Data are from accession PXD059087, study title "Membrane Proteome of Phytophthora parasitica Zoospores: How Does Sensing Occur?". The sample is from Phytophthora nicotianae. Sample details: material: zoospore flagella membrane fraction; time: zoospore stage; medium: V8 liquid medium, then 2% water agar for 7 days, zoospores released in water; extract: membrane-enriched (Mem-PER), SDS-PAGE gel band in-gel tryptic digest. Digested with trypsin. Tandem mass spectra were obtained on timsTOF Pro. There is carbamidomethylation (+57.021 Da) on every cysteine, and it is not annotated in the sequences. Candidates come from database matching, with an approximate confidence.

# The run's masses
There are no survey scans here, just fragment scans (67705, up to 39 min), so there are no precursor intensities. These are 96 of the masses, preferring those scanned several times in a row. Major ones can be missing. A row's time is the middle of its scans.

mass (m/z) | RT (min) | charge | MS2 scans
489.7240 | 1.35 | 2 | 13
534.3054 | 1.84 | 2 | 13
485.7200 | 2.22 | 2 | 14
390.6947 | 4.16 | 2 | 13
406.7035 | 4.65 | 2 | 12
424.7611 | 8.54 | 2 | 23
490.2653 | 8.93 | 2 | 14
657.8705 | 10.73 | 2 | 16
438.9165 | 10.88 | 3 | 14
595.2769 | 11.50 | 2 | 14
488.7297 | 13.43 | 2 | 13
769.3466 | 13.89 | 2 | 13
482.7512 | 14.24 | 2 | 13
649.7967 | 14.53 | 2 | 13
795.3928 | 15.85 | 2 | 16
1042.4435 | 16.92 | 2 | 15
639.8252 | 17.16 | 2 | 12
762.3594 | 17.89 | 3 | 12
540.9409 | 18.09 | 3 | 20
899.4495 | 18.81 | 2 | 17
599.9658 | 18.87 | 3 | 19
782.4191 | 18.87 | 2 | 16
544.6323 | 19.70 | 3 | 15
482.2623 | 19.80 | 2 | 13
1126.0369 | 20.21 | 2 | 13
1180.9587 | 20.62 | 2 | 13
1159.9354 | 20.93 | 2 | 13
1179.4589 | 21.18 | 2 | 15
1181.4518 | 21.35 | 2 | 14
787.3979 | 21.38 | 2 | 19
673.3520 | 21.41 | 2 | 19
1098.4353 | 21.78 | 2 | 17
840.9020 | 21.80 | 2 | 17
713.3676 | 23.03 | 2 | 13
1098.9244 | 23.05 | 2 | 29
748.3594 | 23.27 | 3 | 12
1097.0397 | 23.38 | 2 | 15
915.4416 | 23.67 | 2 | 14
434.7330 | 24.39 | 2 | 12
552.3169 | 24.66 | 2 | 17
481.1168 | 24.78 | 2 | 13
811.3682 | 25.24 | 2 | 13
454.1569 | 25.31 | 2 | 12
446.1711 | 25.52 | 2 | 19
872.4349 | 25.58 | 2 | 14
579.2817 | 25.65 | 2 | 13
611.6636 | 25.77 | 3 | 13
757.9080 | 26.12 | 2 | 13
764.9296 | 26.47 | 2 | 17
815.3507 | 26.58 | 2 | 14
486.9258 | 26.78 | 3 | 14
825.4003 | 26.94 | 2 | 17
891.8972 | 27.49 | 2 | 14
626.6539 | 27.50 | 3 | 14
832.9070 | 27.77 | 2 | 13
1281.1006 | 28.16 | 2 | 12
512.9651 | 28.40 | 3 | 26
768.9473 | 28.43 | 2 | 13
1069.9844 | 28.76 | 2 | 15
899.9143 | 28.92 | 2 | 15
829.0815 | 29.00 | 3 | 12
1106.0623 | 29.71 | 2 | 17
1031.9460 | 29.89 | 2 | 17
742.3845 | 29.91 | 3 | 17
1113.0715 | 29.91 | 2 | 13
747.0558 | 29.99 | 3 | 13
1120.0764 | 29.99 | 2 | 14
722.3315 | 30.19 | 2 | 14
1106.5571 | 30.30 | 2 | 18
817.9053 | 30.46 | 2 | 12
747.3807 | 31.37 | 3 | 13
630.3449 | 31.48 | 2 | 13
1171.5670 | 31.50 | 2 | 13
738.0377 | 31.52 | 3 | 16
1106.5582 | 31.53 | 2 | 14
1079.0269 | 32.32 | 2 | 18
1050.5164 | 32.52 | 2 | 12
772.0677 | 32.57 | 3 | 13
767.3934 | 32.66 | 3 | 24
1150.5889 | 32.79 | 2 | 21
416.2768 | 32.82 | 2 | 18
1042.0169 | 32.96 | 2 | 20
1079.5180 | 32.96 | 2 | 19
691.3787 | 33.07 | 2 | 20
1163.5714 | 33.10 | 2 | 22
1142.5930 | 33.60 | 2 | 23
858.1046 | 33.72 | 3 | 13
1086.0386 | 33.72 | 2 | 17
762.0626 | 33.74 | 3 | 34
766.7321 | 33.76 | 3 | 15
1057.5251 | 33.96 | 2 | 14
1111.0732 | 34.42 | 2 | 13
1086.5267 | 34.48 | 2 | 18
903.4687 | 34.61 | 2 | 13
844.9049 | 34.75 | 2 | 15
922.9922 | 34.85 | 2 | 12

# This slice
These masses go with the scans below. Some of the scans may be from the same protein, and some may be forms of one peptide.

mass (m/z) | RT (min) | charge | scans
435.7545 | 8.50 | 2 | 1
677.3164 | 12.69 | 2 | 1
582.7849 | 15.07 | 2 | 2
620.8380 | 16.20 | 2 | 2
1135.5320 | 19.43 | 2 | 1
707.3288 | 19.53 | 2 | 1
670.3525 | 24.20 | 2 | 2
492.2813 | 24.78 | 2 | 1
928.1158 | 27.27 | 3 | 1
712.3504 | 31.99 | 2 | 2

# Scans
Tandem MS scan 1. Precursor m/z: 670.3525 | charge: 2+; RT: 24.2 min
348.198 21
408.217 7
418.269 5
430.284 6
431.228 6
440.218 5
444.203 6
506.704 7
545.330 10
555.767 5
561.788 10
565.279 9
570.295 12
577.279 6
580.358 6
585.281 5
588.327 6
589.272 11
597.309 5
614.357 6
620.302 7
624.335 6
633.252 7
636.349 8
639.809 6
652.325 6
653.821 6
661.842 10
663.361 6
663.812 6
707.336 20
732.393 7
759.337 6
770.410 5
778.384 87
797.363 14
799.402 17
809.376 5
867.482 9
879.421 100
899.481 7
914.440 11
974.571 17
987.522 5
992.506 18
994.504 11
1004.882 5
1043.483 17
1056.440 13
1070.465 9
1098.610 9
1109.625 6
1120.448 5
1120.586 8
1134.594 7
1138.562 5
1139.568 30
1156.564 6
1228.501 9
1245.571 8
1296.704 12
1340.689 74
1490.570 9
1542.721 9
Top candidate: SIFLTASADGTTR
Confidence in the match: 99%
Also possible: none in contention
From: Uncharacterized protein (L917_19777, W2K392)
What each peak is:
348.198 21 b3
408.217 7 ?
418.269 5 ?
430.284 6 ?
431.228 6 ?
440.218 5 y9++
444.203 6 ?
506.704 7 ?
545.330 10 ?
555.767 5 ?
561.788 10 y11-NH3++
565.279 9 ?
570.295 12 y11++
577.279 6 ?
580.358 6 ?
585.281 5 ?
588.327 6 ?
589.272 11 ?
597.309 5 ?
614.357 6 ?
620.302 7 y6
624.335 6 ?
633.252 7 ?
636.349 8 ?
639.809 6 ?
652.325 6 ?
653.821 6 ?
661.842 10 precursor-NH3++
663.361 6 ?
663.812 6 ?
707.336 20 y7
732.393 7 ?
759.337 6 ?
770.410 5 ?
778.384 87 y8
797.363 14 ?
799.402 17 ?
809.376 5 ?
867.482 9 ?
879.421 100 y9
899.481 7 ?
914.440 11 ?
974.571 17 ?
987.522 5 ?
992.506 18 y10
994.504 11 ?
1004.882 5 ?
1043.483 17 ?
1056.440 13 ?
1070.465 9 ?
1098.610 9 ?
1109.625 6 ?
1120.448 5 ?
1120.586 8 ?
1134.594 7 ?
1138.562 5 ?
1139.568 30 y11
1156.564 6 ?
1228.501 9 ?
1245.571 8 ?
1296.704 12 ?
1340.689 74 ?
1490.570 9 ?
1542.721 9 ?

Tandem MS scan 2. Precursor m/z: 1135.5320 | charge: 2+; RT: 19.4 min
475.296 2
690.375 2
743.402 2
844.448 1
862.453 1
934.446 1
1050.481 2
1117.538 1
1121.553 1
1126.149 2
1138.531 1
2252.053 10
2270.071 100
Top candidate: ATLISSSTTEETDEDGSAGATVK
Confidence in the match: 60%
Also possible: none in contention
From: ABC transporter family G domain-containing protein (L915_02527, W2HGZ3), if the peptide is right
What each peak is:
475.296 2 y5
690.375 2 y8
743.402 2 b8-H2O
844.448 1 b9-H2O
862.453 1 b9
934.446 1 y10
1050.481 2 ?
1117.538 1 ?
1121.553 1 ?
1126.149 2 ?
1138.531 1 ?
2252.053 10 ?
2270.071 100 ?

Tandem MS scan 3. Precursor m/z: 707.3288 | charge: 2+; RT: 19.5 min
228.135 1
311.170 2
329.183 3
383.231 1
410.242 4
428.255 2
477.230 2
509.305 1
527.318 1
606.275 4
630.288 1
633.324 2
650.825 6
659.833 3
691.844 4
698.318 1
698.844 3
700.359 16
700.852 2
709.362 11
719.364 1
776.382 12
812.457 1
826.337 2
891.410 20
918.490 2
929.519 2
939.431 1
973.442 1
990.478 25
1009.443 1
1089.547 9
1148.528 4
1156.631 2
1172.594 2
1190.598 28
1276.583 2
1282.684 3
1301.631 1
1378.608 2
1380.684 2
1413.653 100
Top candidate: HQDDWVLDTER
Confidence in the match: 90%
Also possible: none in contention
From: Lateral signaling target protein 2 (AM587_10003934, W2I6D7)
What each peak is:
228.135 1 ?
311.170 2 ?
329.183 3 ?
383.231 1 ?
410.242 4 ?
428.255 2 ?
477.230 2 ?
509.305 1 ?
527.318 1 ?
606.275 4 ?
630.288 1 y10-NH3++
633.324 2 y5
650.825 6 ?
659.833 3 ?
691.844 4 ?
698.318 1 precursor-H2O++
698.844 3 ?
700.359 16 ?
700.852 2 ?
709.362 11 ?
719.364 1 ?
776.382 12 ?
812.457 1 ?
826.337 2 ?
891.410 20 ?
918.490 2 ?
929.519 2 ?
939.431 1 ?
973.442 1 ?
990.478 25 ?
1009.443 1 b8
1089.547 9 ?
1148.528 4 y9
1156.631 2 ?
1172.594 2 ?
1190.598 28 ?
1276.583 2 y10
1282.684 3 ?
1301.631 1 ?
1378.608 2 ?
1380.684 2 ?
1413.653 100 ?

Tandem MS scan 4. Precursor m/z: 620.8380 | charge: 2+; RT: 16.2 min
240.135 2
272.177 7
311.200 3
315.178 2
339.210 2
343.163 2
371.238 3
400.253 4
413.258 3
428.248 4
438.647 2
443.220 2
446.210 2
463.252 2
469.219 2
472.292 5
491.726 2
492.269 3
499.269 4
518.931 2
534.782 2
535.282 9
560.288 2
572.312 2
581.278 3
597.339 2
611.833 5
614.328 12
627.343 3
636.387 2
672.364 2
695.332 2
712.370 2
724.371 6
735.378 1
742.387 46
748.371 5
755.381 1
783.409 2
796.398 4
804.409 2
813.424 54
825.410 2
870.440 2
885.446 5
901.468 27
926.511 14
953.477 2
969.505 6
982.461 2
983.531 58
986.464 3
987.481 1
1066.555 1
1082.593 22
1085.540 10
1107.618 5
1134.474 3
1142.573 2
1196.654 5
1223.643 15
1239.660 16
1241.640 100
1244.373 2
Top candidate: ASVGLAQNEVPR
Confidence in the match: 99%
Also possible: none in contention
From: Lateral signaling target protein 2 (AM587_10003934, W2I6D7)
What each peak is:
240.135 2 b3-H2O
272.177 7 y2
311.200 3 ?
315.178 2 ?
339.210 2 ?
343.163 2 internal NEV
371.238 3 y3
400.253 4 ?
413.258 3 ?
428.248 4 b5
438.647 2 ?
443.220 2 ?
446.210 2 ?
463.252 2 ?
469.219 2 ?
472.292 5 ?
491.726 2 ?
492.269 3 y9++
499.269 4 ?
518.931 2 ?
534.782 2 ?
535.282 9 ?
560.288 2 ?
572.312 2 ?
581.278 3 ?
597.339 2 ?
611.833 5 precursor-H2O++
614.328 12 y5
627.343 3 b7
636.387 2 ?
672.364 2 ?
695.332 2 ?
712.370 2 ?
724.371 6 b8-NH3
735.378 1 ?
742.387 46 y6
748.371 5 ?
755.381 1 ?
783.409 2 ?
796.398 4 y7-NH3
804.409 2 ?
813.424 54 y7
825.410 2 ?
870.440 2 b9
885.446 5 ?
901.468 27 ?
926.511 14 y8
953.477 2 ?
969.505 6 b10
982.461 2 ?
983.531 58 y9
986.464 3 ?
987.481 1 ?
1066.555 1 b11
1082.593 22 y10
1085.540 10 ?
1107.618 5 ?
1134.474 3 ?
1142.573 2 ?
1196.654 5 ?
1223.643 15 ?
1239.660 16 ?
1241.640 100 ?
1244.373 2 ?

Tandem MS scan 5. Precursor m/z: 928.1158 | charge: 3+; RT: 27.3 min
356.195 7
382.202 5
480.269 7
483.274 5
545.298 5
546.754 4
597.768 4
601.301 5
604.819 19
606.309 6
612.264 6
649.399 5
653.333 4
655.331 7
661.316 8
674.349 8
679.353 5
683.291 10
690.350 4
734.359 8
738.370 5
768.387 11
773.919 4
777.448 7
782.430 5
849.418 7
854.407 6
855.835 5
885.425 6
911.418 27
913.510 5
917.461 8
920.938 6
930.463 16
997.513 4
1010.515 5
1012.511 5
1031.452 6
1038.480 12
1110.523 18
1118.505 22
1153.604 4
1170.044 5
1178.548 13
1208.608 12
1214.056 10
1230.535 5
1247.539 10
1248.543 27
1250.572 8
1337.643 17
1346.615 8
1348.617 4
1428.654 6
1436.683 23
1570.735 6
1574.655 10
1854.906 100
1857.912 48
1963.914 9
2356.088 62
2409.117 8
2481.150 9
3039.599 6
Top candidate: NAVAAPVDNGEAVEVVESDDQQTEAPK
Confidence in the match: 90%
Also possible: none in contention
From: Lateral signaling target protein 2 (AM587_10003934, W2I6D7)
What each peak is:
356.195 7 b4
382.202 5 ?
480.269 7 ?
483.274 5 ?
545.298 5 y5
546.754 4 ?
597.768 4 ?
601.301 5 ?
604.819 19 ?
606.309 6 ?
612.264 6 internal PVDNGE
649.399 5 ?
653.333 4 ?
655.331 7 y6-H2O
661.316 8 ?
674.349 8 ?
679.353 5 ?
683.291 10 ?
690.350 4 ?
734.359 8 ?
738.370 5 b8
768.387 11 ?
773.919 4 ?
777.448 7 ?
782.430 5 ?
849.418 7 ?
854.407 6 ?
855.835 5 ?
885.425 6 ?
911.418 27 ?
913.510 5 ?
917.461 8 ?
920.938 6 ?
930.463 16 ?
997.513 4 ?
1010.515 5 ?
1012.511 5 ?
1031.452 6 y9
1038.480 12 b11
1110.523 18 ?
1118.505 22 y10
1153.604 4 ?
1170.044 5 y22-NH3++
1178.548 13 y22++
1208.608 12 b13
1214.056 10 y23++
1230.535 5 y11-NH3
1247.539 10 y11
1248.543 27 ?
1250.572 8 ?
1337.643 17 b14
1346.615 8 y12
1348.617 4 ?
1428.654 6 y13-NH3
1436.683 23 b15
1570.735 6 ?
1574.655 10 ?
1854.906 100 ?
1857.912 48 ?
1963.914 9 b20-H2O
2356.088 62 y22
2409.117 8 y23-H2O
2481.150 9 y24-NH3
3039.599 6 ?

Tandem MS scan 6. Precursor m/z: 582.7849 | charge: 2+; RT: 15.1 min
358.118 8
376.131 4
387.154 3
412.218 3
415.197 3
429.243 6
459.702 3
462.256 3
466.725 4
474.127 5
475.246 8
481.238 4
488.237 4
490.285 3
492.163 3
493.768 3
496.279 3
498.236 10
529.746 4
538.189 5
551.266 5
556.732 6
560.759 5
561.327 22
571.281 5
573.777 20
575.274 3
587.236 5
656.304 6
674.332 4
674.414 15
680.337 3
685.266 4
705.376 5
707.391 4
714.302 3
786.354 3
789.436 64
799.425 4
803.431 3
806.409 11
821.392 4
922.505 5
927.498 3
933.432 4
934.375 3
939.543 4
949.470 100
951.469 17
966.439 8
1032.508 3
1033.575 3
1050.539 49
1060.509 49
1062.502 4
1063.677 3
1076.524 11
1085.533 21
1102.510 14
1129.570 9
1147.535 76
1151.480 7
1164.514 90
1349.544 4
Top candidate: NTCDIATLEK
Confidence in the match: 99%
Also possible: none in contention
From: Lateral signaling target protein 2 (AM587_10003934, W2I6D7)
What each peak is:
358.118 8 b3-H2O
376.131 4 b3
387.154 3 ?
412.218 3 ?
415.197 3 ?
429.243 6 ?
459.702 3 ?
462.256 3 ?
466.725 4 y8-NH3++
474.127 5 b4-NH3
475.246 8 y8++
481.238 4 ?
488.237 4 ?
490.285 3 y4
492.163 3 ?
493.768 3 ?
496.279 3 ?
498.236 10 ?
529.746 4 ?
538.189 5 ?
551.266 5 ?
556.732 6 ?
560.759 5 ?
561.327 22 y5
571.281 5 ?
573.777 20 precursor-H2O++
575.274 3 ?
587.236 5 ?
656.304 6 ?
674.332 4 ?
674.414 15 y6
680.337 3 ?
685.266 4 ?
705.376 5 ?
707.391 4 ?
714.302 3 ?
786.354 3 ?
789.436 64 y7
799.425 4 ?
803.431 3 ?
806.409 11 ?
821.392 4 ?
922.505 5 ?
927.498 3 ?
933.432 4 ?
934.375 3 ?
939.543 4 ?
949.470 100 y8
951.469 17 ?
966.439 8 ?
1032.508 3 y9-H2O
1033.575 3 ?
1050.539 49 ?
1060.509 49 ?
1062.502 4 ?
1063.677 3 ?
1076.524 11 ?
1085.533 21 ?
1102.510 14 ?
1129.570 9 ?
1147.535 76 ?
1151.480 7 ?
1164.514 90 ?
1349.544 4 ?

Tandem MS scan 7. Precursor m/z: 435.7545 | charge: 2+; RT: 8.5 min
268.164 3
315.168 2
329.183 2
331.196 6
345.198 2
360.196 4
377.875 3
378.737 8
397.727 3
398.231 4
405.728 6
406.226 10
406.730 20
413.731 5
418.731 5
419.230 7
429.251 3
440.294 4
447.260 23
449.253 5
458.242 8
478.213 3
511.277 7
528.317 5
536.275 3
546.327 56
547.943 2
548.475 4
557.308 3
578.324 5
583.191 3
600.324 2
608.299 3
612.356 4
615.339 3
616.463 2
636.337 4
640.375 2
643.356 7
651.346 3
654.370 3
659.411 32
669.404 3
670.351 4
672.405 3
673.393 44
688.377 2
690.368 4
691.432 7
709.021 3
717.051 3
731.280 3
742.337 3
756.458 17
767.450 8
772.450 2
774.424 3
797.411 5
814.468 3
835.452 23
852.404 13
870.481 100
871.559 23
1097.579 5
Top candidate: NPLVTGAAK
Confidence in the match: 75%
Also possible: none in contention
From: Lateral signaling target protein 2 (AM587_10003934, W2I6D7), if the peptide is right
What each peak is:
268.164 3 ?
315.168 2 ?
329.183 2 y4-NH3
331.196 6 ?
345.198 2 ?
360.196 4 ?
377.875 3 ?
378.737 8 y8++
397.727 3 ?
398.231 4 ?
405.728 6 ?
406.226 10 ?
406.730 20 ?
413.731 5 ?
418.731 5 ?
419.230 7 ?
429.251 3 y5-H2O
440.294 4 ?
447.260 23 y5
449.253 5 ?
458.242 8 ?
478.213 3 ?
511.277 7 ?
528.317 5 y6-H2O
536.275 3 ?
546.327 56 y6
547.943 2 ?
548.475 4 ?
557.308 3 ?
578.324 5 ?
583.191 3 ?
600.324 2 ?
608.299 3 ?
612.356 4 ?
615.339 3 ?
616.463 2 ?
636.337 4 b7-NH3
640.375 2 ?
643.356 7 ?
651.346 3 ?
654.370 3 ?
659.411 32 y7
669.404 3 ?
670.351 4 ?
672.405 3 ?
673.393 44 ?
688.377 2 ?
690.368 4 ?
691.432 7 ?
709.021 3 ?
717.051 3 ?
731.280 3 ?
742.337 3 ?
756.458 17 y8
767.450 8 ?
772.450 2 ?
774.424 3 ?
797.411 5 ?
814.468 3 ?
835.452 23 ?
852.404 13 ?
870.481 100 ?
871.559 23 ?
1097.579 5 ?

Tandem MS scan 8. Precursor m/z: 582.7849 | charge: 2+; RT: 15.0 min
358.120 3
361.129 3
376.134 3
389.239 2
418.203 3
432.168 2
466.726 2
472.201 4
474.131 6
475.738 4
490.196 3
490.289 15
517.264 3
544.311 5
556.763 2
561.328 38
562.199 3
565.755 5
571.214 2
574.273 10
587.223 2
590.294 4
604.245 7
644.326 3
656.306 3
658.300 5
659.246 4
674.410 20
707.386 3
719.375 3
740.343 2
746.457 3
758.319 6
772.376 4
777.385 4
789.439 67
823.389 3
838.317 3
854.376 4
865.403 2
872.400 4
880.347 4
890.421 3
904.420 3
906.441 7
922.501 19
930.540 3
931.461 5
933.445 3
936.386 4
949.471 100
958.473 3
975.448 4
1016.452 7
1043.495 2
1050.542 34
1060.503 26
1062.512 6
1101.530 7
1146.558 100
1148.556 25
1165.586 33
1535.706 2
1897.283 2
The same precursor as scan 6 and at about the same time. Recurring here: scan 6's b3, y4, y5, y6, y7 and y8.
Top candidate: NTCDIATLEK
Confidence in the match: 99%
Also possible: none in contention
From: Lateral signaling target protein 2 (AM587_10003934, W2I6D7)
What each peak is:
358.120 3 b3-H2O
361.129 3 ?
376.134 3 b3
389.239 2 y3
418.203 3 ?
432.168 2 ?
466.726 2 y8-NH3++
472.201 4 ?
474.131 6 b4-NH3
475.738 4 ?
490.196 3 internal TCDI
490.289 15 y4
517.264 3 ?
544.311 5 ?
556.763 2 ?
561.328 38 y5
562.199 3 ?
565.755 5 ?
571.214 2 ?
574.273 10 precursor-NH3++
587.223 2 b5-NH3
590.294 4 ?
604.245 7 b5
644.326 3 ?
656.306 3 ?
658.300 5 ?
659.246 4 ?
674.410 20 y6
707.386 3 ?
719.375 3 ?
740.343 2 ?
746.457 3 ?
758.319 6 b7-H2O
772.376 4 ?
777.385 4 ?
789.439 67 y7
823.389 3 ?
838.317 3 ?
854.376 4 ?
865.403 2 ?
872.400 4 ?
880.347 4 ?
890.421 3 ?
904.420 3 ?
906.441 7 ?
922.501 19 ?
930.540 3 ?
931.461 5 y8-H2O
933.445 3 ?
936.386 4 ?
949.471 100 y8
958.473 3 ?
975.448 4 ?
1016.452 7 ?
1043.495 2 ?
1050.542 34 ?
1060.503 26 ?
1062.512 6 ?
1101.530 7 ?
1146.558 100 ?
1148.556 25 ?
1165.586 33 ?
1535.706 2 ?
1897.283 2 ?

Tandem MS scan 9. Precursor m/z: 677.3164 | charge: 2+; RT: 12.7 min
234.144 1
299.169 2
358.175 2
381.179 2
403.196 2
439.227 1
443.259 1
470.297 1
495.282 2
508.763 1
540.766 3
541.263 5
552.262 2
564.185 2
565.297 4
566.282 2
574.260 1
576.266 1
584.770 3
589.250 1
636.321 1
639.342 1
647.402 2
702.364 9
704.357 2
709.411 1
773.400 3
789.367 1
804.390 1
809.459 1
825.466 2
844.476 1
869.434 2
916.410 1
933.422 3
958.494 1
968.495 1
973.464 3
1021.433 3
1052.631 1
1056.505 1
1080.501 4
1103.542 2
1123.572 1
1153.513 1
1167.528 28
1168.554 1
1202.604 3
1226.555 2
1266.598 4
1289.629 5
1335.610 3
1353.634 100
Top candidate: SVSFCAHAIM[Oxidation]SK
Confidence in the match: 99%
Also possible: none in contention
From: Lateral signaling target protein 2 (AM587_10003934, W2I6D7)
What each peak is:
234.144 1 y2
299.169 2 ?
358.175 2 ?
381.179 2 y3
403.196 2 b4-H2O
439.227 1 ?
443.259 1 ?
470.297 1 ?
495.282 2 ?
508.763 1 ?
540.766 3 ?
541.263 5 ?
552.262 2 ?
564.185 2 ?
565.297 4 y5
566.282 2 ?
574.260 1 ?
576.266 1 ?
584.770 3 ?
589.250 1 ?
636.321 1 ?
639.342 1 ?
647.402 2 ?
702.364 9 y6
704.357 2 ?
709.411 1 ?
773.400 3 y7
789.367 1 ?
804.390 1 ?
809.459 1 ?
825.466 2 ?
844.476 1 ?
869.434 2 y8-CH4SO
916.410 1 y8-NH3
933.422 3 y8
958.494 1 ?
968.495 1 ?
973.464 3 b9
1021.433 3 ?
1052.631 1 ?
1056.505 1 ?
1080.501 4 y9
1103.542 2 ?
1123.572 1 ?
1153.513 1 ?
1167.528 28 y10
1168.554 1 ?
1202.604 3 y11-CH4SO
1226.555 2 ?
1266.598 4 y11
1289.629 5 ?
1335.610 3 ?
1353.634 100 precursor

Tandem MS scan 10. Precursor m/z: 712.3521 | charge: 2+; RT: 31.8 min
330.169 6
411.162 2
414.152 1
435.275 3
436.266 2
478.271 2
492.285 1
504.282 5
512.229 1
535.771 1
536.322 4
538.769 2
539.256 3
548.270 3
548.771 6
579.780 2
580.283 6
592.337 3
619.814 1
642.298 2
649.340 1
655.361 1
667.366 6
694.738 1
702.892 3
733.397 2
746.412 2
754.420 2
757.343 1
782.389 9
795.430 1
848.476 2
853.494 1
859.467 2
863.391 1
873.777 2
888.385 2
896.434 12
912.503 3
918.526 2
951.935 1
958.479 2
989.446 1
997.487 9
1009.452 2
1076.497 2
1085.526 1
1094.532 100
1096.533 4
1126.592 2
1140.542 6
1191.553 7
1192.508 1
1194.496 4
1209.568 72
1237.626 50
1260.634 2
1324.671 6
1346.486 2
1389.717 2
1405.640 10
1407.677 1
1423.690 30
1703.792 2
Top candidate: TLDPTNDMTFLR
Confidence in the match: 99%
Also possible: none in contention
From: Myosin protein (AM588_10005309, A0A0W8D9A0)
What each peak is:
330.169 6 b3
411.162 2 ?
414.152 1 ?
435.275 3 y3
436.266 2 ?
478.271 2 ?
492.285 1 ?
504.282 5 ?
512.229 1 ?
535.771 1 ?
536.322 4 y4
538.769 2 y9-H2O++
539.256 3 y9-NH3++
548.270 3 ?
548.771 6 ?
579.780 2 ?
580.283 6 ?
592.337 3 ?
619.814 1 ?
642.298 2 ?
649.340 1 ?
655.361 1 ?
667.366 6 y5
694.738 1 ?
702.892 3 ?
733.397 2 ?
746.412 2 ?
754.420 2 ?
757.343 1 b7
782.389 9 y6
795.430 1 ?
848.476 2 ?
853.494 1 ?
859.467 2 ?
863.391 1 ?
873.777 2 ?
888.385 2 b8
896.434 12 y7
912.503 3 ?
918.526 2 ?
951.935 1 ?
958.479 2 ?
989.446 1 ?
997.487 9 y8
1009.452 2 ?
1076.497 2 ?
1085.526 1 ?
1094.532 100 y9
1096.533 4 ?
1126.592 2 ?
1140.542 6 ?
1191.553 7 y10-H2O
1192.508 1 ?
1194.496 4 ?
1209.568 72 y10
1237.626 50 ?
1260.634 2 ?
1324.671 6 ?
1346.486 2 ?
1389.717 2 ?
1405.640 10 ?
1407.677 1 ?
1423.690 30 ?
1703.792 2 ?

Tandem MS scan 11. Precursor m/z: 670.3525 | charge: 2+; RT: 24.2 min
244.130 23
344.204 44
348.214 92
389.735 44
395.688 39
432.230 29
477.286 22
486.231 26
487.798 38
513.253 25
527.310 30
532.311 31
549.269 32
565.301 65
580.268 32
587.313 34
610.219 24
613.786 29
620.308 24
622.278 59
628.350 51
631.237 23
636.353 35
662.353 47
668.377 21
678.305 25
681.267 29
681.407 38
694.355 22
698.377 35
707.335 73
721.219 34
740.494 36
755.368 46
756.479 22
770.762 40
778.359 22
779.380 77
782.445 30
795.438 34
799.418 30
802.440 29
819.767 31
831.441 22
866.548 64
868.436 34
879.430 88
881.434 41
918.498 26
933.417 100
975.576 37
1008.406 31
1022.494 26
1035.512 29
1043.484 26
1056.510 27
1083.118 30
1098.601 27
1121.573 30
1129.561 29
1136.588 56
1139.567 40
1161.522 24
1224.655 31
Same precursor as scan 1 and at about the same time. The peaks in common include that scan's y6, y7, y9 and y11.
Top candidate: SIFLTASADGTTR
Confidence in the match: 90%
Also possible: none in contention
From: Uncharacterized protein (L917_19777, W2K392)
What each peak is:
244.130 23 ?
344.204 44 ?
348.214 92 ?
389.735 44 ?
395.688 39 ?
432.230 29 ?
477.286 22 ?
486.231 26 ?
487.798 38 ?
513.253 25 ?
527.310 30 ?
532.311 31 ?
549.269 32 y5
565.301 65 ?
580.268 32 ?
587.313 34 ?
610.219 24 ?
613.786 29 ?
620.308 24 y6
622.278 59 ?
628.350 51 ?
631.237 23 ?
636.353 35 ?
662.353 47 ?
668.377 21 ?
678.305 25 ?
681.267 29 ?
681.407 38 ?
694.355 22 ?
698.377 35 ?
707.335 73 y7
721.219 34 ?
740.494 36 ?
755.368 46 ?
756.479 22 ?
770.762 40 ?
778.359 22 y8
779.380 77 ?
782.445 30 ?
795.438 34 ?
799.418 30 ?
802.440 29 ?
819.767 31 ?
831.441 22 ?
866.548 64 ?
868.436 34 ?
879.430 88 y9
881.434 41 ?
918.498 26 ?
933.417 100 ?
975.576 37 ?
1008.406 31 ?
1022.494 26 ?
1035.512 29 ?
1043.484 26 ?
1056.510 27 ?
1083.118 30 ?
1098.601 27 ?
1121.573 30 y11-H2O
1129.561 29 ?
1136.588 56 ?
1139.567 40 y11
1161.522 24 ?
1224.655 31 ?

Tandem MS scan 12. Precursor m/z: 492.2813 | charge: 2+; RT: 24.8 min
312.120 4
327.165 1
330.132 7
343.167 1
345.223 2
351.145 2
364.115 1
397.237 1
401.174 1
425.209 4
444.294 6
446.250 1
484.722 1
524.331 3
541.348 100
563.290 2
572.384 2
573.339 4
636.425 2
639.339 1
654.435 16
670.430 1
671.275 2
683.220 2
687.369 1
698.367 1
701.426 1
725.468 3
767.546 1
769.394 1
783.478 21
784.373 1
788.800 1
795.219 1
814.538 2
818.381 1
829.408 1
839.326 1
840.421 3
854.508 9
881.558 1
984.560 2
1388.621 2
Top candidate: EAELPVIGR
Confidence in the match: 99%
Also possible: none in contention
From: Lateral signaling target protein 2 (AM587_10003934, W2I6D7)
What each peak is:
312.120 4 b3-H2O
327.165 1 ?
330.132 7 b3
343.167 1 ?
345.223 2 y3
351.145 2 ?
364.115 1 ?
397.237 1 ?
401.174 1 ?
425.209 4 b4-H2O
444.294 6 y4
446.250 1 ?
484.722 1 ?
524.331 3 ?
541.348 100 y5
563.290 2 ?
572.384 2 ?
573.339 4 ?
636.425 2 ?
639.339 1 b6
654.435 16 y6
670.430 1 ?
671.275 2 ?
683.220 2 ?
687.369 1 ?
698.367 1 ?
701.426 1 ?
725.468 3 ?
767.546 1 ?
769.394 1 ?
783.478 21 y7
784.373 1 ?
788.800 1 ?
795.219 1 ?
814.538 2 ?
818.381 1 ?
829.408 1 ?
839.326 1 ?
840.421 3 ?
854.508 9 y8
881.558 1 ?
984.560 2 ?
1388.621 2 ?

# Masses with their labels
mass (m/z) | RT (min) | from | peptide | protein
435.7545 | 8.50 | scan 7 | NPLVTGAAK (uncertain) | Lateral signaling target protein 2 (W2I6D7), if the peptide is right
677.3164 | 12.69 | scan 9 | SVSFCAHAIM[Oxidation]SK | Lateral signaling target protein 2 (W2I6D7)
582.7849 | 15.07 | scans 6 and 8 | NTCDIATLEK | Lateral signaling target protein 2 (W2I6D7)
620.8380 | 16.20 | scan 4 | ASVGLAQNEVPR | Lateral signaling target protein 2 (W2I6D7)
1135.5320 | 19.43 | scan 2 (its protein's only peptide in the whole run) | ATLISSSTTEETDEDGSAGATVK (uncertain) | ABC transporter family G domain-containing protein (W2HGZ3), if the peptide is right (rests on one peptide)
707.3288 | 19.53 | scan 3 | HQDDWVLDTER | Lateral signaling target protein 2 (W2I6D7)
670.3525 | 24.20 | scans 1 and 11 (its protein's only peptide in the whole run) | SIFLTASADGTTR | Uncharacterized protein (W2K392) (rests on one peptide)
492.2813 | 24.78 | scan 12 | EAELPVIGR | Lateral signaling target protein 2 (W2I6D7)
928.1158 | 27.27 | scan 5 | NAVAAPVDNGEAVEVVESDDQQTEAPK | Lateral signaling target protein 2 (W2I6D7)
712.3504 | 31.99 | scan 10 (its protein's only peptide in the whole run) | TLDPTNDMTFLR | Myosin protein (A0A0W8D9A0) (rests on one peptide)

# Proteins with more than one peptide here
- Scans 3, 4, 5, 6, 8, 9 and 12: 6 peptides of Lateral signaling target protein 2 (AM587_10003934, W2I6D7). These scans cover residues 25-35, 70-78, 220-243, 297-306 and 320-346 of its 446 residues. Scan 7 may belong here too.